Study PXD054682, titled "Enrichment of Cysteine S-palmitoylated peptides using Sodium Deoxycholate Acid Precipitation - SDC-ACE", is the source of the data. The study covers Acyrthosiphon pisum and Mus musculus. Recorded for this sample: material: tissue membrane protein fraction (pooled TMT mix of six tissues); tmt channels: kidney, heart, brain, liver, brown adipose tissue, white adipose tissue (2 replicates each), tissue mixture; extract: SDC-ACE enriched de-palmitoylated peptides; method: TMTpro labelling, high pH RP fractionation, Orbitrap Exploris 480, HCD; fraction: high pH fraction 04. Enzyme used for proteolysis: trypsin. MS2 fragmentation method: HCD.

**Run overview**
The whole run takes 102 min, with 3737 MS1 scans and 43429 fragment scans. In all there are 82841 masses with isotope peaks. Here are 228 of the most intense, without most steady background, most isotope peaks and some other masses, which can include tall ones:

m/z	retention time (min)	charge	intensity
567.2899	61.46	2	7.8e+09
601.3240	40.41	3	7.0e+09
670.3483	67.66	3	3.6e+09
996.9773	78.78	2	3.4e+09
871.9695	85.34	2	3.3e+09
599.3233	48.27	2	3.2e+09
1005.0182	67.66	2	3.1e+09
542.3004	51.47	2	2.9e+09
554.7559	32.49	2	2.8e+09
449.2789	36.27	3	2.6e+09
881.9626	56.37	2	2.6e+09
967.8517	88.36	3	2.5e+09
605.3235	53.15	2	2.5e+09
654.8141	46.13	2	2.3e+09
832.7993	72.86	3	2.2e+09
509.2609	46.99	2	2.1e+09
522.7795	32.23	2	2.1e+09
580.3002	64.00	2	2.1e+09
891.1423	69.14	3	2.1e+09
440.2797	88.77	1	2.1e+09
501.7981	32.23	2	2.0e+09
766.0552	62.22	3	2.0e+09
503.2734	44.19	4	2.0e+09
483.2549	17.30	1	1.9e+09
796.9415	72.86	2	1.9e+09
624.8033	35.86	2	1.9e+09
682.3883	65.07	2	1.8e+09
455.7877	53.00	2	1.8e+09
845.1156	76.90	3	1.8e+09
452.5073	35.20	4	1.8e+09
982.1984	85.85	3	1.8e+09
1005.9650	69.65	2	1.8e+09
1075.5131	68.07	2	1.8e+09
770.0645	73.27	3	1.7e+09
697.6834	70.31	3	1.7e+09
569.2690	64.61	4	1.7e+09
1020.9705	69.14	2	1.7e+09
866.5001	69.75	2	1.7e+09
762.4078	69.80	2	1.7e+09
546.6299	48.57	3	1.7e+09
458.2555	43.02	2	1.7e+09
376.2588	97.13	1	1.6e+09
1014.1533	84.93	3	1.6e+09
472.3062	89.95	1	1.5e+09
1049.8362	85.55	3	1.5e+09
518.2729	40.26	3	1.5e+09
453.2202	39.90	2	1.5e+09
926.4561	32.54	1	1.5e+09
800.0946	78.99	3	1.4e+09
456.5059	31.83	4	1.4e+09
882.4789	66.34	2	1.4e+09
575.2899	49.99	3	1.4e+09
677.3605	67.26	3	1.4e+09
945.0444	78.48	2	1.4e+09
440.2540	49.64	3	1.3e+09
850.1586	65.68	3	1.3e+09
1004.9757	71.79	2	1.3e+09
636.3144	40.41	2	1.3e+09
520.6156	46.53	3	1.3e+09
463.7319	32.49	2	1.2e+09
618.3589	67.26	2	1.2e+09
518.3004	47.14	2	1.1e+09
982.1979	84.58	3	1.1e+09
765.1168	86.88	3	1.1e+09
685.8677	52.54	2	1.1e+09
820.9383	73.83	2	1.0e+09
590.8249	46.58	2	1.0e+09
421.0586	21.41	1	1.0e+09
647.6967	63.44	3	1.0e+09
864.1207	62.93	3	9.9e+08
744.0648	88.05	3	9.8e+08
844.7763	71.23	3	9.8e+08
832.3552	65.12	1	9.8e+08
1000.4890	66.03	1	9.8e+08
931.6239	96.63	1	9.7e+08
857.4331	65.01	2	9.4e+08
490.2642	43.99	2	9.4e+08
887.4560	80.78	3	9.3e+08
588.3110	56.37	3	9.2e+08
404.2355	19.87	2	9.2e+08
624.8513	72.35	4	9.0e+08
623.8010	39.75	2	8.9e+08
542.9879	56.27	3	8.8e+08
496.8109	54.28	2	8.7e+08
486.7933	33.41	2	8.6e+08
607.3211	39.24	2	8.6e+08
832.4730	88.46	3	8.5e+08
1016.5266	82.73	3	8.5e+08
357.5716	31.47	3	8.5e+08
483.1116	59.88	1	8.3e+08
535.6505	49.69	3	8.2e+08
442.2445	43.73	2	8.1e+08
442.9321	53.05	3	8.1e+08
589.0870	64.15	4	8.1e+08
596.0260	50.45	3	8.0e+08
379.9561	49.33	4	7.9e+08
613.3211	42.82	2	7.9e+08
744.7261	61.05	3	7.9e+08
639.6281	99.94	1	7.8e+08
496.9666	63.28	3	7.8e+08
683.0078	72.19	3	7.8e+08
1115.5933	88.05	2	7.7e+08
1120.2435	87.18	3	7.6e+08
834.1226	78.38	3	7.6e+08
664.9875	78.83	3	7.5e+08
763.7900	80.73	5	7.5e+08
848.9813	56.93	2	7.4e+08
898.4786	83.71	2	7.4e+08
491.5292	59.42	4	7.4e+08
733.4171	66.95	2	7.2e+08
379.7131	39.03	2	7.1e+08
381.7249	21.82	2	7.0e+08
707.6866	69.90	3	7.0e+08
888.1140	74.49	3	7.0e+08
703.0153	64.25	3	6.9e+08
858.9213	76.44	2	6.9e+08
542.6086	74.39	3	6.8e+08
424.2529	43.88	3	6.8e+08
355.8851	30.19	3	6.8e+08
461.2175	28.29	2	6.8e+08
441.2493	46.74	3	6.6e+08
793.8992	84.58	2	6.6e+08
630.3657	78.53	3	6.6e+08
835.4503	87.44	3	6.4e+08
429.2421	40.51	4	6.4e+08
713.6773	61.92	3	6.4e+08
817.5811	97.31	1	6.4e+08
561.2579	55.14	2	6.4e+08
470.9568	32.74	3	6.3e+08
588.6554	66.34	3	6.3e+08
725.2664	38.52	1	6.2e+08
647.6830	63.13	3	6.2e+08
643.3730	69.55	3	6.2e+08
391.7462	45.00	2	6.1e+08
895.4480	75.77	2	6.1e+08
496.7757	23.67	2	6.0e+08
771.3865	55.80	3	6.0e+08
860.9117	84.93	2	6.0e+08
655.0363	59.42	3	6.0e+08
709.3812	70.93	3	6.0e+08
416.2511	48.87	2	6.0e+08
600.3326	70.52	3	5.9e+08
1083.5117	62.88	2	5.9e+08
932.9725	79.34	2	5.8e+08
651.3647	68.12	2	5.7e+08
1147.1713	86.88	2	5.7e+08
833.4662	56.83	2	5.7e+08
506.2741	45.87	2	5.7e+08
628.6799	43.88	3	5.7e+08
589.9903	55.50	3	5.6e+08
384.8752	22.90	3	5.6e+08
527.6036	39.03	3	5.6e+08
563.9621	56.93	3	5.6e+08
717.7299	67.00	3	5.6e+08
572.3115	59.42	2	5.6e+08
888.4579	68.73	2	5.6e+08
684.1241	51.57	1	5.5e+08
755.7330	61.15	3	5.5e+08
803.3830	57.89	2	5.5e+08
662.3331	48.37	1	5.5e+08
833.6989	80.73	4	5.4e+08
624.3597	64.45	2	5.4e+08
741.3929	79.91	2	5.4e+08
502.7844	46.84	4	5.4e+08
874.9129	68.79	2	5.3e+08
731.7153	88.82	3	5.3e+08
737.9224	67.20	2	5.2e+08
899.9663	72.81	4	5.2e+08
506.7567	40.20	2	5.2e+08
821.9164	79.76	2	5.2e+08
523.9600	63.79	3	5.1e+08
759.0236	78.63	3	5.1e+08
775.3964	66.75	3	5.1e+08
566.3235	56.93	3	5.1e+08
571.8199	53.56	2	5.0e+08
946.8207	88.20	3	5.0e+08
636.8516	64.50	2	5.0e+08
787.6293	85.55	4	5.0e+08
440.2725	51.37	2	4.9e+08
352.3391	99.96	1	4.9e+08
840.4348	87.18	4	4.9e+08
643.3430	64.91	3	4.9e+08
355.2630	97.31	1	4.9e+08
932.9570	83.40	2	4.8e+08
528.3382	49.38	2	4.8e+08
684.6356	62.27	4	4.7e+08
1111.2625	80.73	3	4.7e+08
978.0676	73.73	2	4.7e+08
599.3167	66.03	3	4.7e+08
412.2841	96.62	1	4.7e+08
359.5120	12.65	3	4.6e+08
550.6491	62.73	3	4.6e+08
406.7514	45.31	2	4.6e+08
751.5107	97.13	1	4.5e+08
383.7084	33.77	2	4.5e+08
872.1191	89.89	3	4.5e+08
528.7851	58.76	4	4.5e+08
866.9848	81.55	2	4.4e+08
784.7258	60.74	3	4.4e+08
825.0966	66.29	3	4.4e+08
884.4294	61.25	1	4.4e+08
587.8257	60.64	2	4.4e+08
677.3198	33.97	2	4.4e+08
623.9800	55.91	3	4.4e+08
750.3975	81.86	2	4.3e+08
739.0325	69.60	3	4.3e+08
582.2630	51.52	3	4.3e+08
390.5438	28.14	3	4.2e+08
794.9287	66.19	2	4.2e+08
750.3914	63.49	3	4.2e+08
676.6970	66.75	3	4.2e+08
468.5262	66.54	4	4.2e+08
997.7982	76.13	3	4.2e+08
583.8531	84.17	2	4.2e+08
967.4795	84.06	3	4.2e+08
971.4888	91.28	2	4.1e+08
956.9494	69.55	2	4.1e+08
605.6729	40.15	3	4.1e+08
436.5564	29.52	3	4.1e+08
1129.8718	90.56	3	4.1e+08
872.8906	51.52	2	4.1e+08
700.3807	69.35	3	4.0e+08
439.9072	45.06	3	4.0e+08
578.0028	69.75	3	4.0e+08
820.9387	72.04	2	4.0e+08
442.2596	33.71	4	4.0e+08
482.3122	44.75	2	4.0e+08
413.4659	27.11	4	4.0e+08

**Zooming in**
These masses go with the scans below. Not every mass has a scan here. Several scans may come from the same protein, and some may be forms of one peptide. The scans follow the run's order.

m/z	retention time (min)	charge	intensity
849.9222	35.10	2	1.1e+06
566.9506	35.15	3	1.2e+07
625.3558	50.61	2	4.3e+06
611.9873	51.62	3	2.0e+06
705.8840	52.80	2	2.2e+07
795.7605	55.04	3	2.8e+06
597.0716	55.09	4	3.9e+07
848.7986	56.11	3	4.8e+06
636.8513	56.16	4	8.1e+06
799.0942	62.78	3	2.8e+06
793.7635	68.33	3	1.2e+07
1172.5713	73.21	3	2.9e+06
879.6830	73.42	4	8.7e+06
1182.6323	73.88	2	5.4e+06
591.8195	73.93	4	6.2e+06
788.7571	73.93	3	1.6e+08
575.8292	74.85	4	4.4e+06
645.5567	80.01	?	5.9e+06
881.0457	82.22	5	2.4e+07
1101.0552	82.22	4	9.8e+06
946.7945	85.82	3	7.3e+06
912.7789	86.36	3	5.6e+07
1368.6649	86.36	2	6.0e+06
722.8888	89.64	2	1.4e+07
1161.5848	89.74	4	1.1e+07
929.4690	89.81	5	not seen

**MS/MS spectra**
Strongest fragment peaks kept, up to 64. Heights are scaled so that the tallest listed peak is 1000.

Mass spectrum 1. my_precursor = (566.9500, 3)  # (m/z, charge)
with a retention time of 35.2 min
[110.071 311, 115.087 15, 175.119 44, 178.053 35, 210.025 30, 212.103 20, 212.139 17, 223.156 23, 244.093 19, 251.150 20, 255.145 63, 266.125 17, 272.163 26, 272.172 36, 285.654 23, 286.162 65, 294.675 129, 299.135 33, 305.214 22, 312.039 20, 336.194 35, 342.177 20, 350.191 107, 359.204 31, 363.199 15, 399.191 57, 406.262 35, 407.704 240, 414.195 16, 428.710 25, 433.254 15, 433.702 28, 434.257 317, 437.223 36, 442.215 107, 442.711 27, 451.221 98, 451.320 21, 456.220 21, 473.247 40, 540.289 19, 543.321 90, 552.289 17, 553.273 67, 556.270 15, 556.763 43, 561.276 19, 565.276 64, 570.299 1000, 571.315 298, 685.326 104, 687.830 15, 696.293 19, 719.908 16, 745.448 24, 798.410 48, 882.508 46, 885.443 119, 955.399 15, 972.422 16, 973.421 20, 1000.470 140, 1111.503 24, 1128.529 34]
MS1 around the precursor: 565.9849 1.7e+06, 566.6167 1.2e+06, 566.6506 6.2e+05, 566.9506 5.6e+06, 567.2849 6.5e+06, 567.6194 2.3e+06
Possible identities:
* [TMTpro]-EHQDSLDPNSPR, 99%
Peak assignments:
175.119,y1+
272.172,y2+
359.204,y3+
473.247,y4+
570.299,y5+
285.654,y5++
685.326,y6+
798.410,y7+
885.443,y8+
1000.470,y9+
1128.529,y10+
434.257,b1+
571.315,b2+
286.162,b2++
350.191,b3++
407.704,b4++
451.221,b5++
565.276,b7++
255.145,y2-NH3+
342.177,y3-NH3+
456.220,y4-NH3+
552.289,y5-H2O+
553.273,y5-NH3+
1111.503,y10-NH3+
399.191,b4-NH3++
442.215,b5-H2O++
442.711,b5-NH3++
556.270,b7-H2O++
556.763,b7-NH3++
406.262,a1+
543.321,a2+
561.276,prec-NH3+++
212.103,int PN
244.093,int QD
266.125,int HQ
299.135,int PNS
110.071,imm(H)
305.214,whole tag

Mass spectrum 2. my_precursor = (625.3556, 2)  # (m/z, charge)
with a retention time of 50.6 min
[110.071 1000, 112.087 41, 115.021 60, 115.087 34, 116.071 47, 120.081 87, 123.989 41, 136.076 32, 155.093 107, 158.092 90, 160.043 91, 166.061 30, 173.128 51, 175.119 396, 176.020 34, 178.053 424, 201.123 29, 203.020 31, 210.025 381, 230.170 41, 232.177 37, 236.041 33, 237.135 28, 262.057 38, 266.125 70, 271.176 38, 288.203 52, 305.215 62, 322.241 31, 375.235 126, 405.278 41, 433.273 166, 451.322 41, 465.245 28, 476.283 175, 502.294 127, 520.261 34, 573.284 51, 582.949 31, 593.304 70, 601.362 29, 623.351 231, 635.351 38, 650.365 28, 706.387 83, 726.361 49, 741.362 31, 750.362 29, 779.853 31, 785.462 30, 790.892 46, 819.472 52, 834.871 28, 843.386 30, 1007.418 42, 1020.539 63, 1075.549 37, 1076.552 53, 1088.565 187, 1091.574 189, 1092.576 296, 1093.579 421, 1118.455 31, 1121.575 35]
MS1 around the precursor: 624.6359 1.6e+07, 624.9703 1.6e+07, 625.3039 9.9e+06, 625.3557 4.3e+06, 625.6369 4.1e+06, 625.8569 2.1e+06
Possible identities:
* [TMTpro]-C[Carbamidomethyl]QLLQQR, 90%
Peak assignments:
175.119,y1+
785.462,y6+
465.245,b1+
593.304,b2+
706.387,b3+
819.472,b4+
158.092,y1-NH3+
112.087,imm(R-NH3)
305.215,whole tag

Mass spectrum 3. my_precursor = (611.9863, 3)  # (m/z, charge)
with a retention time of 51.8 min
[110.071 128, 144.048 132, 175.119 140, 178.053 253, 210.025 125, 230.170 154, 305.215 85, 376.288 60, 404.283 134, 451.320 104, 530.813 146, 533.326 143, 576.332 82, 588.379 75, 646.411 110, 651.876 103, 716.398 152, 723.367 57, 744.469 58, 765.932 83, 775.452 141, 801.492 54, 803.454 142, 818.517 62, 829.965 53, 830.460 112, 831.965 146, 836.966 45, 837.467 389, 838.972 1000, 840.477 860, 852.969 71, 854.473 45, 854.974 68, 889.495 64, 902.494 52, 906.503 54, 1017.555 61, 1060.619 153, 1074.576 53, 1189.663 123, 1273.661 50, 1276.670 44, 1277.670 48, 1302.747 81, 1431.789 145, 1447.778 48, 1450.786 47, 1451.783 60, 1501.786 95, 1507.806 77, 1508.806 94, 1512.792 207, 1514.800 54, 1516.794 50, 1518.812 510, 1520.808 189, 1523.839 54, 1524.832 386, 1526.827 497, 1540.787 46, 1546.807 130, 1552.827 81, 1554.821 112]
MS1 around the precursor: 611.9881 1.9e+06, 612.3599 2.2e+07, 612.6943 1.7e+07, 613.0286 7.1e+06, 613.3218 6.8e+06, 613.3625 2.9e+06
Possible identities:
* [TMTpro]-GDVM[Oxidation]VTC[Carbamidomethyl]YHK[TMTpro], 90%
Peak assignments:
451.320,y1+
588.379,y2+
576.332,b3+
723.367,b4+
110.071,imm(H)
305.215,whole tag
Likely interfering peptide: [TMTpro]-VELEGGQGPGK[TMTpro]R, 3+, precursor 612.36. Ions: y1+ 175.119, b2+ 533.326, b3+ 646.411, b4+ 775.452, y5+ 818.517, b6+ 889.495, b7+ 1017.555, y8+ 1060.619, b8+ 1074.576, y9+ 1189.663, y10+ 1302.747, y11+ 1431.789

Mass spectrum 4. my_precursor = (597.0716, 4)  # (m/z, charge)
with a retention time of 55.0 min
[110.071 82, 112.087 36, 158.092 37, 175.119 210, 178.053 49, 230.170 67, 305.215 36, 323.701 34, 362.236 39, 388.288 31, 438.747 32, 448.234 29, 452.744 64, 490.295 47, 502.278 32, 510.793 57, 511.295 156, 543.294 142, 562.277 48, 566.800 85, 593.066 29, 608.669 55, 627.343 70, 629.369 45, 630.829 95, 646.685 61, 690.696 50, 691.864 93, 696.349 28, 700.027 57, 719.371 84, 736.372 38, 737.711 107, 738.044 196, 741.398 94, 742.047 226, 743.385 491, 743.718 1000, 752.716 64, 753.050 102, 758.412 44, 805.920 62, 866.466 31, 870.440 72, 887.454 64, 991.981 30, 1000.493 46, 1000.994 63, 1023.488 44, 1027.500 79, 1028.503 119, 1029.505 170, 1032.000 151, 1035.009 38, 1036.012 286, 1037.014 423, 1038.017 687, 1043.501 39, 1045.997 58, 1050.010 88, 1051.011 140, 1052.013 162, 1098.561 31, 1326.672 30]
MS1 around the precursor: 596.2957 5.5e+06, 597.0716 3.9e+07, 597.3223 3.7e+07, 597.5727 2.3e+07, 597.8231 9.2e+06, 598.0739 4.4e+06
Possible identities:
* [TMTpro]-GQREEVEQMK[TMTpro]NC[Carbamidomethyl]LR, 99%
Peak assignments:
175.119,y1+
448.234,y3+
562.277,y4+
627.343,y7++
691.864,y8++
741.398,y9++
805.920,y10++
870.440,y11++
362.236,b1+
490.295,b2+
323.701,b3++
452.744,b5++
502.278,b6++
566.800,b7++
630.829,b8++
696.349,b9++
608.669,b10+++
646.685,b11+++
700.027,b12+++
158.092,y1-NH3+
629.369,b3-NH3+
758.412,b4-NH3+
887.454,b5-NH3+
112.087,imm(R-NH3)
305.215,whole tag

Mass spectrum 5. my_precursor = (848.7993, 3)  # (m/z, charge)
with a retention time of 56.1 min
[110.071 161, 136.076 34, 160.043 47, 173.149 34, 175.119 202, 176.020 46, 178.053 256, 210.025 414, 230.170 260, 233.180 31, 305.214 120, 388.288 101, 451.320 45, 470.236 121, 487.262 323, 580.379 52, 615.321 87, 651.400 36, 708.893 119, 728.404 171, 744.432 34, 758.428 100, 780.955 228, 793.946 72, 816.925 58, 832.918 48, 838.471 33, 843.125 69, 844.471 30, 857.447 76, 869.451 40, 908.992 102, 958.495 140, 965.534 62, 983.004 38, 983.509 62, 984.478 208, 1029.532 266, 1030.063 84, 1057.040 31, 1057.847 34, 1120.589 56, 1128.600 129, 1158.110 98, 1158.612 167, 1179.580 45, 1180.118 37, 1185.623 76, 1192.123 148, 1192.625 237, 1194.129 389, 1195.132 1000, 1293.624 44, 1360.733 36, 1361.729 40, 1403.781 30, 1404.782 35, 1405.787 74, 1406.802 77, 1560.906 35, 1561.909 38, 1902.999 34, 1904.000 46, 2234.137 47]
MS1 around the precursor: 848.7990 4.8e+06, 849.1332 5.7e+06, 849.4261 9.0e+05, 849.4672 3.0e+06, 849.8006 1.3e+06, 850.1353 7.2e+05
Possible identities:
* K[TMTpro]FC[Carbamidomethyl]EDK[TMTpro]VATELQPSQR, 85%
* [TMTpro]-KFC[Carbamidomethyl]EDK[TMTpro]VATELQPSQR, 10%
The site of the modification is ambiguous.
Peak assignments (first sequence):
175.119,y1+
487.262,y4+
615.321,y5+
728.404,y6+
857.447,y7+
958.495,y8+
1029.532,y9+
1128.600,y10+
1560.906,y11+
780.955,y11++
838.471,y12++
983.004,y14++
580.379,b2+
869.451,b4+
984.478,b5+
708.893,b6++
758.428,b7++
793.946,b8++
844.471,b9++
908.992,b10++
965.534,b11++
470.236,y4-NH3+
843.125,prec-NH3+++
305.214,whole tag
983.509,y14++ iso1
1561.909,y11+ iso1

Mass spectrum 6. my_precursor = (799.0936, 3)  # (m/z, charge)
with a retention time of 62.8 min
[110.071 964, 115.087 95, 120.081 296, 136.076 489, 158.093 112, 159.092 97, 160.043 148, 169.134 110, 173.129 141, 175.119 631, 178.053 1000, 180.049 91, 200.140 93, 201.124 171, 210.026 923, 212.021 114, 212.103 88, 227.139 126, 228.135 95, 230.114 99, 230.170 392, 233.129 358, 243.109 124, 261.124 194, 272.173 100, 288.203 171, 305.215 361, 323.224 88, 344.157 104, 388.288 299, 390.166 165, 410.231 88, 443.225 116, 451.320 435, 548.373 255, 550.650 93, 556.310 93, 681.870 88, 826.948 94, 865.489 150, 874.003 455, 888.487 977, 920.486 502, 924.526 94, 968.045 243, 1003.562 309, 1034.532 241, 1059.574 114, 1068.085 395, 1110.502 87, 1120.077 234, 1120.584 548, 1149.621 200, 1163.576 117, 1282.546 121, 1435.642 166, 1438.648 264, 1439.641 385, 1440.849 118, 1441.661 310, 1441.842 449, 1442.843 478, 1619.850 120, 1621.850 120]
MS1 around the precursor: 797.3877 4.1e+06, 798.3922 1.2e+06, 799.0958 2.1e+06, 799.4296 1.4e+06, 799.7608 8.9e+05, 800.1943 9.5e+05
Possible identities:
* VTQNLPM[Oxidation]K[TMTpro]EGC[Carbamidomethyl]TEVSLLR, 80%
* VTQNLP[Oxidation]MK[TMTpro]EGC[Carbamidomethyl]TEVSLLR, 5%
The site of the modification is ambiguous.
Peak assignments (first sequence):
175.119,y1+
288.203,y2+
1034.532,y9+
1163.576,y10+
920.486,y13++
201.124,b2+
443.225,b4+
556.310,b5+
158.093,y1-NH3+
888.487,y13-CH4SO++
173.129,a2+
305.215,whole tag

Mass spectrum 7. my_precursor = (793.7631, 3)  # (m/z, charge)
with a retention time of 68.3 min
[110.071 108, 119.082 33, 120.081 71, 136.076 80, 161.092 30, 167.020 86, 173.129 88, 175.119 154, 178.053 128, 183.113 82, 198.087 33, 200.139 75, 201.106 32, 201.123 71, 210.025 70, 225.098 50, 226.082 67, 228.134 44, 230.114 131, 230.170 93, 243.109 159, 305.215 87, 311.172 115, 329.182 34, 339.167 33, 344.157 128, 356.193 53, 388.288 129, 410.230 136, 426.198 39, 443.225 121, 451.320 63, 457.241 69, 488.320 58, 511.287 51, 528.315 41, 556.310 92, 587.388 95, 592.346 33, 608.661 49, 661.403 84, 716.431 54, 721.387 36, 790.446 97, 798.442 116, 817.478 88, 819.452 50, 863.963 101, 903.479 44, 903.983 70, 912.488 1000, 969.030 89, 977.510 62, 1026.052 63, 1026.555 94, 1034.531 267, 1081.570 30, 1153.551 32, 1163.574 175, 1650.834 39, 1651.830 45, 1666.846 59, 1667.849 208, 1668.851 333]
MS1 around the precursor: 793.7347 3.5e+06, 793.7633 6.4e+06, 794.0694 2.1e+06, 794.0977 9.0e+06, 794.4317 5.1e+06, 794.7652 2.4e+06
Possible identities:
* VTQNLPMK[TMTpro]EGC[Carbamidomethyl]TEVSLLR, 99%
Peak assignments:
175.119,y1+
488.320,y4+
587.388,y5+
716.431,y6+
817.478,y7+
977.510,y8+
1034.531,y9+
1163.574,y10+
798.442,y11++
863.963,y12++
912.488,y13++
969.030,y14++
1026.052,y15++
201.123,b2+
329.182,b3+
443.225,b4+
556.310,b5+
903.479,y13-H2O++
903.983,y13-NH3++
1081.570,y16-NH3++
183.113,b2-H2O+
311.172,b3-H2O+
426.198,b4-NH3+
173.129,a2+
528.315,a5+
200.139,int NL-CO
228.134,int NL
230.114,int TQ
243.109,int QN
344.157,int TQN
356.193,int QNL
457.241,int TQNL
661.403,int PMK[TMTpro]
790.446,int PMK[TMTpro]E
305.215,whole tag
1026.555,y15++ iso1

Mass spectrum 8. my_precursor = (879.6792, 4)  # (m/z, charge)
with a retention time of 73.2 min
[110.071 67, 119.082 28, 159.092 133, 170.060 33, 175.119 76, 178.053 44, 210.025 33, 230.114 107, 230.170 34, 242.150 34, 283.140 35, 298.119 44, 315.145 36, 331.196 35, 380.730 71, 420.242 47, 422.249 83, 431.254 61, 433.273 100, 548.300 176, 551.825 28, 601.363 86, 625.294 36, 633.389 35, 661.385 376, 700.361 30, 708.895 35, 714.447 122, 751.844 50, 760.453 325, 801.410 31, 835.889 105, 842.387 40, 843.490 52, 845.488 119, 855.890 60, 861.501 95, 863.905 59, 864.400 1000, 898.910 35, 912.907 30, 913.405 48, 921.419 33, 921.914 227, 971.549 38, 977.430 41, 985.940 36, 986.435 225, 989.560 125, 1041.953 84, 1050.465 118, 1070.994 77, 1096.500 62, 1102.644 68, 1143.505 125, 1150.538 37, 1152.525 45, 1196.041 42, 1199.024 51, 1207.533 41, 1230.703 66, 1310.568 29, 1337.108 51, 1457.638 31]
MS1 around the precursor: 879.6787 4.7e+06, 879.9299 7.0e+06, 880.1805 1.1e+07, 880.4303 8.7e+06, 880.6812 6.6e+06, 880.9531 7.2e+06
Possible identities:
* [TMTpro]-DQLVTQLQWQEN[Deamidated]GPASSNTPYRYQAC[Carbamidomethyl]R, 98%
Peak assignments:
175.119,y1+
751.844,y12++
835.889,y14++
864.400,y15++
921.914,y16++
986.435,y17++
1050.465,y18++
1143.505,y19++
1207.533,y20++
420.242,b1+
548.300,b2+
661.385,b3+
760.453,b4+
861.501,b5+
989.560,b6+
1102.644,b7+
1230.703,b8+
1096.500,y8-NH3+
855.890,y15-NH3++
912.907,y16-H2O++
913.405,y16-NH3++
977.430,y17-H2O++
1041.953,y18-NH3++
1199.024,y20-NH3++
843.490,b5-H2O+
971.549,b6-H2O+
633.389,a3+
230.114,int TQ
242.150,int QL
315.145,int QW
159.092,imm(W)

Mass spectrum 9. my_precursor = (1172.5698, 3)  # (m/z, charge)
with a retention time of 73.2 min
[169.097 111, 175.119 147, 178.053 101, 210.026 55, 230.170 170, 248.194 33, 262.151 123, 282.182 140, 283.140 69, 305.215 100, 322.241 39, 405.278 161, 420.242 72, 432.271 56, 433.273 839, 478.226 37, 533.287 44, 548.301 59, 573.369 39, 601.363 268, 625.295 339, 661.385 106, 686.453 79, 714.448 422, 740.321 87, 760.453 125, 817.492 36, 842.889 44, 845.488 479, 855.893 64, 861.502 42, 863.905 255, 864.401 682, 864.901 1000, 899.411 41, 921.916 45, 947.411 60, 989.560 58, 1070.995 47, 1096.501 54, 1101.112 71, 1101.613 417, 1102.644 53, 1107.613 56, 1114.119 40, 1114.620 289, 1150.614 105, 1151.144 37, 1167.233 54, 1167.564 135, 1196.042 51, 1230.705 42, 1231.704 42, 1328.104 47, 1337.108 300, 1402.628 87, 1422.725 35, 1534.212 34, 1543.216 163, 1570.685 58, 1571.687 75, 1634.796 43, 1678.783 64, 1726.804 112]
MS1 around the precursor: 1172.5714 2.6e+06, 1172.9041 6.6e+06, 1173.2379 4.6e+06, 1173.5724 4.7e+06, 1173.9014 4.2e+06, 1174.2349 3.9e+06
Same neutral mass as scan 8, in a different charge state and at about the same time. The peaks in common include scan 8's b4+, b5+, b6+, b7+, b8+, y1+, y15++ and y16++.
Possible identities:
* [TMTpro]-DQLVTQLQWQEN[Deamidated]GPASSNTPYRYQAC[Carbamidomethyl]R, 90%
Peak assignments:
175.119,y1+
864.401,y15++
921.916,y16++
1328.104,y22++
420.242,b1+
548.301,b2+
661.385,b3+
760.453,b4+
861.502,b5+
989.560,b6+
1102.644,b7+
1230.705,b8+
1096.501,y8-NH3+
855.893,y15-NH3++
305.215,whole tag
864.901,y15++ iso1
1231.704,b8+ iso1

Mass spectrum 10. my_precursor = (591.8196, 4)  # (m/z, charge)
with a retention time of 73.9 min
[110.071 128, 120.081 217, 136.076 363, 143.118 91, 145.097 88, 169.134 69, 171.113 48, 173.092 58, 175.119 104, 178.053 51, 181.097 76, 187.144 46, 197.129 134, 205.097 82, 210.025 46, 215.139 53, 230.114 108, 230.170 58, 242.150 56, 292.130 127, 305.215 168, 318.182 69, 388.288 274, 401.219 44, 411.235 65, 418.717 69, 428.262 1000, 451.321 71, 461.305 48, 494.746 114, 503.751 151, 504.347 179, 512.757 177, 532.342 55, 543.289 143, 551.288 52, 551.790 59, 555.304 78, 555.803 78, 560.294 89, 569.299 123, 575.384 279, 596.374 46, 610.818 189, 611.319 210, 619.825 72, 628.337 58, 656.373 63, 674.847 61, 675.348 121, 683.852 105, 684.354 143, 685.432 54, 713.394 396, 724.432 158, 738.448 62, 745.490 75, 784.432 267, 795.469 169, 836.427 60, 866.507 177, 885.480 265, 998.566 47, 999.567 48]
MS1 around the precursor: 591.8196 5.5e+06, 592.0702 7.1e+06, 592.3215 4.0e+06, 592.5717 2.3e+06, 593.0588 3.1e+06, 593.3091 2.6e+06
Possible identities:
* K[TMTpro]AC[Carbamidomethyl]GDSTLTQITAGLDPVGR, 80%
* [TMTpro]-KAC[Carbamidomethyl]GDSTLTQITAGLDPVGR, 15%
The site of the modification is ambiguous.
Peak assignments (first sequence):
175.119,y1+
428.262,y4+
543.289,y5+
656.373,y6+
713.394,y7+
784.432,y8+
885.480,y9+
998.566,y10+
504.347,b2+
836.427,b5+
418.717,b5++
512.757,b7++
569.299,b8++
619.825,b9++
683.852,b10++
411.235,y4-NH3+
555.304,y11-NH3++
503.751,b7-H2O++
560.294,b8-H2O++
610.818,b9-H2O++
674.847,b10-H2O++
143.118,int GL-CO
145.097,int TA-CO
169.134,int PV-CO
171.113,int GL
173.092,int TA
187.144,int TL-CO
197.129,int PV
215.139,int TL
230.114,int TQ
242.150,int QI
305.215,whole tag
555.803,y11-NH3++ iso1
611.319,b9-H2O++ iso1
684.354,b10++ iso1
999.567,y10+ iso1

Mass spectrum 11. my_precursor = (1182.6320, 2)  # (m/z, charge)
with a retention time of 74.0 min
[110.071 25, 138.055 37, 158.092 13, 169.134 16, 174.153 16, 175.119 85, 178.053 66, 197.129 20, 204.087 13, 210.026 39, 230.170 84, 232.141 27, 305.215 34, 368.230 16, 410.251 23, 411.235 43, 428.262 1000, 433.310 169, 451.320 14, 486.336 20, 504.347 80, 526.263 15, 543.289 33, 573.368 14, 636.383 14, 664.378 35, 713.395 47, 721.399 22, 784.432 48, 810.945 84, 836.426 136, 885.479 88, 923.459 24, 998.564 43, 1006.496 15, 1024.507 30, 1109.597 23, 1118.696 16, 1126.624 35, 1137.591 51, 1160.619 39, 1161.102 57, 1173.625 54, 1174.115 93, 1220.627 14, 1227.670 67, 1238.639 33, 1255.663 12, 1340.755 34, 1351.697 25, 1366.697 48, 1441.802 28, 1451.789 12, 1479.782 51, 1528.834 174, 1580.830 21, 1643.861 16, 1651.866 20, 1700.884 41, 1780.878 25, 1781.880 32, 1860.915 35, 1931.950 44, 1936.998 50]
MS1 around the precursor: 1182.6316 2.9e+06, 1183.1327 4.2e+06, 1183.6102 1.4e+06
Possible identities:
* K[TMTpro]AC[Carbamidomethyl]GDSTLTQITAGLDPVGR, 95%
Peak assignments:
175.119,y1+
232.141,y2+
428.262,y4+
543.289,y5+
713.395,y7+
784.432,y8+
885.479,y9+
998.564,y10+
1126.624,y11+
1227.670,y12+
1340.755,y13+
1441.802,y14+
1528.834,y15+
1643.861,y16+
1700.884,y17+
1860.915,y18+
1931.950,y19+
504.347,b2+
664.378,b3+
721.399,b4+
836.426,b5+
923.459,b6+
1024.507,b7+
1137.591,b8+
1238.639,b9+
1366.697,b10+
1479.782,b11+
1580.830,b12+
1651.866,b13+
1936.998,b16+
158.092,y1-NH3+
410.251,y4-H2O+
411.235,y4-NH3+
526.263,y5-NH3+
1109.597,y11-NH3+
486.336,b2-H2O+
1006.496,b7-H2O+
1220.627,b9-H2O+
636.383,a3+
1451.789,a11+
1173.625,prec-H2O++
1174.115,prec-NH3++
169.134,int PV-CO
197.129,int PV
305.215,whole tag

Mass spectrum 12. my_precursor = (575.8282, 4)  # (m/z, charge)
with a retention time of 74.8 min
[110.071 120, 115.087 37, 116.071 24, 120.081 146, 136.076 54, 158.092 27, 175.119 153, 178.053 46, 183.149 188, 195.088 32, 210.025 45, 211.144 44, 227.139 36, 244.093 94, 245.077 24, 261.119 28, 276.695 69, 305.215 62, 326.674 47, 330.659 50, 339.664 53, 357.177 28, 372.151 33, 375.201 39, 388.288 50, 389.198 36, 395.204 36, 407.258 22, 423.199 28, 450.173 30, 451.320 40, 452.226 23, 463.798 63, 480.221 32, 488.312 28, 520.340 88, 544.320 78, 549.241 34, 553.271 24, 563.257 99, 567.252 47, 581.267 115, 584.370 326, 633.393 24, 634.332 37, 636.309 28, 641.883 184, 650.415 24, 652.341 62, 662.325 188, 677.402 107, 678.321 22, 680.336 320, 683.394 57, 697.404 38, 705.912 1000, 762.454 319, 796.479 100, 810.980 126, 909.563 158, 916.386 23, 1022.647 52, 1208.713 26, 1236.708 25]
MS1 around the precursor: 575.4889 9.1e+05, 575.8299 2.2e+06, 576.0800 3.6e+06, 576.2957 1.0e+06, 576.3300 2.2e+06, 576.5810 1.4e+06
Possible identities:
* LDGHGTVPLGADQILLRGAQLR, 99%
Peak assignments:
175.119,y1+
544.320,y5+
407.258,y7++
463.798,y8++
520.340,y9++
584.370,y10++
641.883,y11++
677.402,y12++
705.912,y13++
762.454,y14++
810.980,y15++
423.199,b4+
480.221,b5+
581.267,b6+
680.336,b7+
389.198,b8++
158.092,y1-NH3+
683.394,y6-NH3+
796.479,y7-NH3+
909.563,y8-NH3+
1022.647,y9-NH3+
697.404,y13-NH3++
563.257,b6-H2O+
662.325,b7-H2O+
395.204,a4+
452.226,a5+
553.271,a6+
652.341,a7+
183.149,int PL-CO
195.088,int GH
211.144,int PL
244.093,int DQ
357.177,int DQI
372.151,int GADQ
110.071,imm(H)

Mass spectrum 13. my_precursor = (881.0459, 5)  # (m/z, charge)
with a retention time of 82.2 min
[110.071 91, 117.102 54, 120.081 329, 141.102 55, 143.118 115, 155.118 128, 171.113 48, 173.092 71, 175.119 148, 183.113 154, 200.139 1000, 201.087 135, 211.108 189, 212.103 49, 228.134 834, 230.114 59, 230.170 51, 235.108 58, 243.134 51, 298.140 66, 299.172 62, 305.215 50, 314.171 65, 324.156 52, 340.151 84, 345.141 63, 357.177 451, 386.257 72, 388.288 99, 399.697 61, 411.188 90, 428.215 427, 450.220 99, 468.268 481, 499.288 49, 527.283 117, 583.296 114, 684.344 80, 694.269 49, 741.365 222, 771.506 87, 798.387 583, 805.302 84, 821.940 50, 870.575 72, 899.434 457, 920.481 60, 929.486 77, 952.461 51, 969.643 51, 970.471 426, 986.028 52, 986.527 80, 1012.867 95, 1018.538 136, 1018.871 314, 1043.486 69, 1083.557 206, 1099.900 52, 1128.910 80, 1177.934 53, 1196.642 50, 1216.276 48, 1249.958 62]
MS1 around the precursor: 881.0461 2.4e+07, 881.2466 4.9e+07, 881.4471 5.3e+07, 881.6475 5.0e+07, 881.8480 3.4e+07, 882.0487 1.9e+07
Possible identities:
* NLEAVQTDFSNEPLQK[TMTpro]VVC[Carbamidomethyl]FNHDNTLLATGGTDGHVR, 90%
Peak assignments:
175.119,y1+
468.268,y4+
583.296,y5+
684.344,y6+
741.365,y7+
798.387,y8+
399.697,y8++
899.434,y9+
450.220,y9++
970.471,y10+
1083.557,y11+
1196.642,y12+
1018.538,y25+++
228.134,b2+
357.177,b3+
428.215,b4+
527.283,b5+
952.461,y10-H2O+
211.108,b2-NH3+
340.151,b3-NH3+
411.188,b4-NH3+
200.139,a2+
499.288,a5+
143.118,int AV-CO
171.113,int AV
173.092,int AT
201.087,int EA
212.103,int QT-H2O
230.114,int QT
235.108,int FS
243.134,int LE
299.172,int AVQ
314.171,int LEA
345.141,int QTD
771.506,int PLQK[TMTpro]
870.575,int PLQK[TMTpro]V
969.643,int PLQK[TMTpro]VV
110.071,imm(H)
120.081,imm(F)
305.215,whole tag
1018.871,y25+++ iso1

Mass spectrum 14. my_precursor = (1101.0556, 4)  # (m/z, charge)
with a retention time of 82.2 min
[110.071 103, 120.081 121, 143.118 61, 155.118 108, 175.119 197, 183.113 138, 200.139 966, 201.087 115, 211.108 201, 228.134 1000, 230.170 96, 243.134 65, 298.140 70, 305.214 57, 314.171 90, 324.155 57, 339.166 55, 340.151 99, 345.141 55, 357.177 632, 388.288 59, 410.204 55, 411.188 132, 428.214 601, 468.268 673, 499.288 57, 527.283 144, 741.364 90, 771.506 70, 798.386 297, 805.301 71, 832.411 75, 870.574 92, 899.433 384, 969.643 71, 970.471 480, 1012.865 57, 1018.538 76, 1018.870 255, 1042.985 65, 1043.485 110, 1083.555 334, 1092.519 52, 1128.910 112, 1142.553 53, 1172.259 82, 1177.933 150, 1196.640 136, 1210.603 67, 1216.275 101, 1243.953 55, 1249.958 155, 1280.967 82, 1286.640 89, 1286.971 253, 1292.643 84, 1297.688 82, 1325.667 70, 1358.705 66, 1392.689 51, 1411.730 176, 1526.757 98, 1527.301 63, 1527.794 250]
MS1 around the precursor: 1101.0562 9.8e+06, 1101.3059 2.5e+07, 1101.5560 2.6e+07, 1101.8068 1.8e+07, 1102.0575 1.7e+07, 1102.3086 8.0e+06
Same neutral mass as scan 13, in a different charge state and at about the same time. Shared peaks include scan 13's y4+, y7+, y8+, y9+, y10+, y11+, y12+ and y25+++.
Possible identities:
* NLEAVQTDFSNEPLQK[TMTpro]VVC[Carbamidomethyl]FNHDNTLLATGGTDGHVR, 99%
Peak assignments:
175.119,y1+
468.268,y4+
741.364,y7+
798.386,y8+
899.433,y9+
970.471,y10+
1083.555,y11+
1196.640,y12+
1297.688,y13+
1411.730,y14+
1526.757,y15+
832.411,y16++
1042.985,y19++
1092.519,y20++
1527.301,y25++
1018.538,y25+++
228.134,b2+
357.177,b3+
428.214,b4+
527.283,b5+
211.108,b2-NH3+
339.166,b3-H2O+
340.151,b3-NH3+
410.204,b4-H2O+
411.188,b4-NH3+
200.139,a2+
499.288,a5+
201.087,int EA
243.134,int LE
314.171,int LEA
345.141,int QTD
771.506,int PLQK[TMTpro]
870.574,int PLQK[TMTpro]V
969.643,int PLQK[TMTpro]VV
110.071,imm(H)
120.081,imm(F)
305.214,whole tag
1018.870,y25+++ iso1
1043.485,y19++ iso1

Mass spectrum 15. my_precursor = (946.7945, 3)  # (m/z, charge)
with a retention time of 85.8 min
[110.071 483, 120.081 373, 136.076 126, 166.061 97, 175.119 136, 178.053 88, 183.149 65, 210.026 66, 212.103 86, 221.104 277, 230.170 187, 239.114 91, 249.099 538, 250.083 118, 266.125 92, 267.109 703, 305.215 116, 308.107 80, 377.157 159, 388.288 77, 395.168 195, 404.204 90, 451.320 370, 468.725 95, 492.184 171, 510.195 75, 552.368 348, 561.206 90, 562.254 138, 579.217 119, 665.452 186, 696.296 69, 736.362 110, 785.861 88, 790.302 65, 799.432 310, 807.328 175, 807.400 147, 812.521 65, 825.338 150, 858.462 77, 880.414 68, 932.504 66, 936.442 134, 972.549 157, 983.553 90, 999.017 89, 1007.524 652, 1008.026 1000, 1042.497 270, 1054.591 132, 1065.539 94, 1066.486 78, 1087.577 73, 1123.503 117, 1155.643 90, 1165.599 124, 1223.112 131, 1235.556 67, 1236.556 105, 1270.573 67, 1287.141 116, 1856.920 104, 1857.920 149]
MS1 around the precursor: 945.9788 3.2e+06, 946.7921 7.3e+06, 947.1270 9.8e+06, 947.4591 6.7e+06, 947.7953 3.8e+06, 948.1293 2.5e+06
Possible identities:
* EHQDSLDPNSPRDFIDC[Carbamidomethyl]FLTK[TMTpro], 99%
Peak assignments:
451.320,y1+
552.368,y2+
665.452,y3+
812.521,y4+
972.549,y5+
1087.577,y6+
858.462,y11++
1007.524,y14++
267.109,b2+
395.168,b3+
510.195,b4+
825.338,b7+
999.017,y14-NH3++
249.099,b2-H2O+
377.157,b3-H2O+
492.184,b4-H2O+
579.217,b5-H2O+
807.328,b7-H2O+
239.114,a2+
212.103,int PN
266.125,int HQ
308.107,int C[Carbamidomethyl]F
110.071,imm(H)
120.081,imm(F)
305.215,whole tag
1008.026,y14++ iso1

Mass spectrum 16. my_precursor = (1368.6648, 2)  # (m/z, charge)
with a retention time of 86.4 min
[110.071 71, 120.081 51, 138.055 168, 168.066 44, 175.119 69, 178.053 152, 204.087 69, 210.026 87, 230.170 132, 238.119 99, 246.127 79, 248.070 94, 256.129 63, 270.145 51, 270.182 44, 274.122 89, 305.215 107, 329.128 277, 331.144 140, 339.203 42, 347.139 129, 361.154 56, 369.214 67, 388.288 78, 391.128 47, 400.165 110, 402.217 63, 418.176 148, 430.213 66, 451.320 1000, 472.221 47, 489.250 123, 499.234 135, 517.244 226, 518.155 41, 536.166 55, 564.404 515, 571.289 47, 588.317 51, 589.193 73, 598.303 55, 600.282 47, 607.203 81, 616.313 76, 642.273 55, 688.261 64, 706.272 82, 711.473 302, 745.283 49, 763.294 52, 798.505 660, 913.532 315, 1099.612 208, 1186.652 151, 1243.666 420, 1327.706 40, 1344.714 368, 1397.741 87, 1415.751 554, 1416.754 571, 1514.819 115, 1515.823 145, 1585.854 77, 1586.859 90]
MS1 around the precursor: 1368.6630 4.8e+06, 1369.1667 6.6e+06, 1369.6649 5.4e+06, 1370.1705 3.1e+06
Possible identities:
* VSC[Carbamidomethyl]LGVTDDGM[Oxidation]AVATGSWDSFLK[TMTpro], 99%
Peak assignments:
451.320,y1+
564.404,y2+
711.473,y3+
798.505,y4+
913.532,y5+
1099.612,y6+
1186.652,y7+
1243.666,y8+
1344.714,y9+
1415.751,y10+
1514.819,y11+
1585.854,y12+
347.139,b3+
517.244,b5+
616.313,b6+
1397.741,y10-H2O+
329.128,b3-H2O+
499.234,b5-H2O+
598.303,b6-H2O+
489.250,a5+
588.317,a6+
246.127,int C[Carbamidomethyl]L-CO
248.070,int SC[Carbamidomethyl]
270.182,int LGV
274.122,int C[Carbamidomethyl]L
331.144,int C[Carbamidomethyl]LG
361.154,int SC[Carbamidomethyl]L
391.128,int DGM[Oxidation]A
418.176,int SC[Carbamidomethyl]LG
430.213,int C[Carbamidomethyl]LGV
120.081,imm(F)
305.215,whole tag
1416.754,y10+ iso1
1515.823,y11+ iso1
1586.859,y12+ iso1

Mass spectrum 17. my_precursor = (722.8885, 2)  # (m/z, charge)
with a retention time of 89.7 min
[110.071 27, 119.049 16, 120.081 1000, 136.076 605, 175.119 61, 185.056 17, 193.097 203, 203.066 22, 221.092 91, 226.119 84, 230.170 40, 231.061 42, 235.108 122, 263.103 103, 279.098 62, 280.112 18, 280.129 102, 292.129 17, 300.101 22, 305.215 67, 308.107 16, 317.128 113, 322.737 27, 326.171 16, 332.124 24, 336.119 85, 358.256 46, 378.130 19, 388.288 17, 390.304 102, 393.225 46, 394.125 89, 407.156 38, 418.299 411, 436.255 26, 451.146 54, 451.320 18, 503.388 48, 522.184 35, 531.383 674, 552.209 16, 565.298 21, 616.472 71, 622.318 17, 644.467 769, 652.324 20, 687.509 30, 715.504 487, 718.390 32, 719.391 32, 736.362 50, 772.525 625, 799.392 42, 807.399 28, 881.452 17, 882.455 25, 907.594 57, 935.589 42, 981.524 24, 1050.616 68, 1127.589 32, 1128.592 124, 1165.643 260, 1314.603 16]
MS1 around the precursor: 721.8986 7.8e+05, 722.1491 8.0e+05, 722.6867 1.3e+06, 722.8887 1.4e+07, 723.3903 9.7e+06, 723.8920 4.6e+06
Possible identities:
* [TMTpro]-LLLAGYDDFN, 99%
Peak assignments:
280.129,y2+
418.299,b1+
531.383,b2+
644.467,b3+
715.504,b4+
772.525,b5+
935.589,b6+
1050.616,b7+
1165.643,b8+
263.103,y2-NH3+
378.130,y3-NH3+
390.304,a1+
503.388,a2+
616.472,a3+
687.509,a4+
907.594,a6+
193.097,int GY-CO
203.066,int DD-CO
221.092,int GY
231.061,int DD
279.098,int YD
292.129,int AGY
336.119,int GYD
394.125,int YDD
407.156,int AGYD
451.146,int GYDD
120.081,imm(F)
136.076,imm(Y)
305.215,whole tag

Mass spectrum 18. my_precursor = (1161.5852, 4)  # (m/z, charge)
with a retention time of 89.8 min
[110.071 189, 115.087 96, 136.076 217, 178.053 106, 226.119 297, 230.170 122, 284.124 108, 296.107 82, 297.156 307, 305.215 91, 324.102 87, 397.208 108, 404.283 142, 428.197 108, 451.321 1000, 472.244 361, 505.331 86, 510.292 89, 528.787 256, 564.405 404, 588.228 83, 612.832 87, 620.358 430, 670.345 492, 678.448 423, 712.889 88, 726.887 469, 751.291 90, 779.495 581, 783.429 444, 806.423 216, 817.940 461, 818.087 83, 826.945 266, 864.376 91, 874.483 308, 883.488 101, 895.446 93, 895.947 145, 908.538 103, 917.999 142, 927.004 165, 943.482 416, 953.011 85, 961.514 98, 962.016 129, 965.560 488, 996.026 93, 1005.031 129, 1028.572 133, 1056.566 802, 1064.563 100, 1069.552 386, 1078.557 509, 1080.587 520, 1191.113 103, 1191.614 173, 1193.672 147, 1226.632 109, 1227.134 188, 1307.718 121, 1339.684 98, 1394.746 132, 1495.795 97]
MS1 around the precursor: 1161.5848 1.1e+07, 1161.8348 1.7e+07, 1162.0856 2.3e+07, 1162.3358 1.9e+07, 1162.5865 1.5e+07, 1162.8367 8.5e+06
Possible identities:
* [TMTpro]-VTN[Deamidated]GEHLPADLLSLSSSEPQAMC[Carbamidomethyl]YIETSNLDGETNLK[TMTpro], 99%
Peak assignments:
451.321,y1+
564.405,y2+
678.448,y3+
779.495,y4+
908.538,y5+
965.560,y6+
1080.587,y7+
1193.672,y8+
1307.718,y9+
1394.746,y10+
1495.795,y11+
404.283,b1+
505.331,b2+
620.358,b3+
806.423,b5+
943.482,b6+
472.244,b6++
1056.566,b7+
528.787,b7++
612.832,b9++
1339.684,b10+
670.345,b10++
726.887,b11++
783.429,b12++
826.945,b13++
883.488,b14++
927.004,b15++
1078.557,b18++
1191.113,b20++
1226.632,b21++
817.940,b13-H2O++
874.483,b14-H2O++
917.999,b15-H2O++
961.514,b16-H2O++
962.016,b16-NH3++
1005.031,b17-H2O++
1069.552,b18-H2O++
1028.572,a7+
226.119,int PQ
284.124,int PAD
296.107,int C[Carbamidomethyl]Y-CO
297.156,int PQA
324.102,int C[Carbamidomethyl]Y
397.208,int LPAD
428.197,int PQAM
510.292,int PADLL
588.228,int PQAMC[Carbamidomethyl]
751.291,int PQAMC[Carbamidomethyl]Y
110.071,imm(H)
136.076,imm(Y)
305.215,whole tag
1191.614,b20++ iso1
1227.134,b21++ iso1

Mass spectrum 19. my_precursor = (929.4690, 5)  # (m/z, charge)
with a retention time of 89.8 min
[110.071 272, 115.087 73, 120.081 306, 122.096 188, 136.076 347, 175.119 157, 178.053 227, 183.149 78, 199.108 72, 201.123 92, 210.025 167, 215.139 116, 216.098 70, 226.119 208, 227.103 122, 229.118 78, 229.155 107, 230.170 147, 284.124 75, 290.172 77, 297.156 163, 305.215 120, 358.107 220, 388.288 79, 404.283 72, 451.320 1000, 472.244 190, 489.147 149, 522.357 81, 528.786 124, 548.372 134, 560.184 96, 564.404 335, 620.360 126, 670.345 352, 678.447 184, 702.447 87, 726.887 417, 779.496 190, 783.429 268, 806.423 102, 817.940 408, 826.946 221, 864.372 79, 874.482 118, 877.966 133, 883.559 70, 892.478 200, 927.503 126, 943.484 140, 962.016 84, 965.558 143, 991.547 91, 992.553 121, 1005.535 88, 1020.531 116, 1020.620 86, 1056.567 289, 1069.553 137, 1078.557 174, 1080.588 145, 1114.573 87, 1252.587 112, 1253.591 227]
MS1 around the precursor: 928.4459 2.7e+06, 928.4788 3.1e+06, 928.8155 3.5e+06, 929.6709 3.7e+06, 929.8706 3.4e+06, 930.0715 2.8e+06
The same neutral mass as scan 18, in a different charge state and at about the same time. Shared peaks include that scan's b13++, b18++, y1+, y2+, y3+, y4+, y6+ and y7+.
Possible identities:
* [TMTpro]-VTN[Deamidated]GEHLPADLLSLSSSEPQAMC[Carbamidomethyl]YIETSNLDGETNLK[TMTpro], 90%
Peak assignments:
451.320,y1+
564.404,y2+
678.447,y3+
779.496,y4+
965.558,y6+
1080.588,y7+
404.283,b1+
620.360,b3+
806.423,b5+
943.484,b6+
472.244,b6++
1056.567,b7+
528.786,b7++
670.345,b10++
726.887,b11++
783.429,b12++
826.946,b13++
1078.557,b18++
817.940,b13-H2O++
874.482,b14-H2O++
1069.553,b18-H2O++
199.108,int EP-CO
201.123,int LS
216.098,int TN
226.119,int PQ
227.103,int EP
229.118,int DL
284.124,int PAD
297.156,int PQA
110.071,imm(H)
136.076,imm(Y)
305.215,whole tag

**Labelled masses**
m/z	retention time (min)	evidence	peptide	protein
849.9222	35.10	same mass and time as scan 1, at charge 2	[TMTpro]-EHQDSLDPNSPR	Cyp2f2
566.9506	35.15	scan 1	[TMTpro]-EHQDSLDPNSPR	Cyp2f2
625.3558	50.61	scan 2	[TMTpro]-C[Carbamidomethyl]QLLQQR	Hspbp1
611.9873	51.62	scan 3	[TMTpro]-GDVM[Oxidation]VTC[Carbamidomethyl]YHK[TMTpro]	Tns2
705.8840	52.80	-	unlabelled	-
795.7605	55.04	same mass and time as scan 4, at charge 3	[TMTpro]-GQREEVEQMK[TMTpro]NC[Carbamidomethyl]LR	Hspbp1
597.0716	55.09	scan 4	[TMTpro]-GQREEVEQMK[TMTpro]NC[Carbamidomethyl]LR	Hspbp1
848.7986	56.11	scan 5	K[TMTpro]FC[Carbamidomethyl]EDK[TMTpro]VATELQPSQR (site uncertain)	Tns2
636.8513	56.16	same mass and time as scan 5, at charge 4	K[TMTpro]FC[Carbamidomethyl]EDK[TMTpro]VATELQPSQR (site uncertain)	Tns2
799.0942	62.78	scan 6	VTQNLPM[Oxidation]K[TMTpro]EGC[Carbamidomethyl]TEVSLLR (site uncertain)	Hnrnpul2
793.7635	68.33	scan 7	VTQNLPMK[TMTpro]EGC[Carbamidomethyl]TEVSLLR	Hnrnpul2
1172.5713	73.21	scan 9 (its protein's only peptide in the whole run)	[TMTpro]-DQLVTQLQWQEN[Deamidated]GPASSNTPYRYQAC[Carbamidomethyl]R	Preb (rests on one peptide)
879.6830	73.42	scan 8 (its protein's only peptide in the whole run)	[TMTpro]-DQLVTQLQWQEN[Deamidated]GPASSNTPYRYQAC[Carbamidomethyl]R	Preb (rests on one peptide)
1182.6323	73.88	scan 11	K[TMTpro]AC[Carbamidomethyl]GDSTLTQITAGLDPVGR	Gnb2
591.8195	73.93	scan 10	K[TMTpro]AC[Carbamidomethyl]GDSTLTQITAGLDPVGR (site uncertain)	Gnb2
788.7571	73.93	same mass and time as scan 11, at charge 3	K[TMTpro]AC[Carbamidomethyl]GDSTLTQITAGLDPVGR	Gnb2
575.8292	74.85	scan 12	LDGHGTVPLGADQILLRGAQLR	Atp8a1
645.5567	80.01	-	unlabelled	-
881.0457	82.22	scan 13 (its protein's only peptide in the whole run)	NLEAVQTDFSNEPLQK[TMTpro]VVC[Carbamidomethyl]FNHDNTLLATGGTDGHVR	Preb (rests on one peptide)
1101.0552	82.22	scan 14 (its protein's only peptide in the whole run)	NLEAVQTDFSNEPLQK[TMTpro]VVC[Carbamidomethyl]FNHDNTLLATGGTDGHVR	Preb (rests on one peptide)
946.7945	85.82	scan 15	EHQDSLDPNSPRDFIDC[Carbamidomethyl]FLTK[TMTpro]	Cyp2f2
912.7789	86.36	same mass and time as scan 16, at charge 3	VSC[Carbamidomethyl]LGVTDDGM[Oxidation]AVATGSWDSFLK[TMTpro]	Gnb2 (or a close relative)
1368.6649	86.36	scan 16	VSC[Carbamidomethyl]LGVTDDGM[Oxidation]AVATGSWDSFLK[TMTpro]	Gnb2 (or a close relative)
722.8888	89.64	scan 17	[TMTpro]-LLLAGYDDFN	Gnb2 (or a close relative)
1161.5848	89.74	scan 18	[TMTpro]-VTN[Deamidated]GEHLPADLLSLSSSEPQAMC[Carbamidomethyl]YIETSNLDGETNLK[TMTpro]	Atp8a1
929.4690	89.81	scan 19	[TMTpro]-VTN[Deamidated]GEHLPADLLSLSSSEPQAMC[Carbamidomethyl]YIETSNLDGETNLK[TMTpro]	Atp8a1

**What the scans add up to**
- Scans 1 and 15: 2 peptides of Cytochrome P450 2F2 (Cyp2f2, P33267). These scans cover residues 251-271 of its 491 residues.
- Scans 2 and 4: 2 peptides of Hsp70-binding protein 1 (Hspbp1, Q99P31). These scans cover residues 83-96 and 323-329 of its 357 residues.
- Scans 3 and 5: 2 peptides of Tensin-2 (Tns2, Q8CGB6). These scans cover residues 266-281 and 362-371 of its 1400 residues.
- Scans 8, 9, 13 and 14: 2 peptides of Guanine nucleotide-exchange factor SEC12 (Preb, Q9WUQ2). These scans cover residues 143-179 and 225-251 of its 417 residues.
- Scans 10, 11, 16 and 17: 3 peptides of Guanine nucleotide-binding protein G(I)/G(S)/G(T) subunit beta-2 (Gnb2, P62880). These scans cover residues 23-42, 284-293 and 315-337 of its 340 residues. 2 of the peptides could also come from a close relative.
- Scans 12, 18 and 19: 2 peptides of Phospholipid-transporting ATPase IA (Atp8a1, P70704). These scans cover residues 159-195 and 237-258 of its 1164 residues.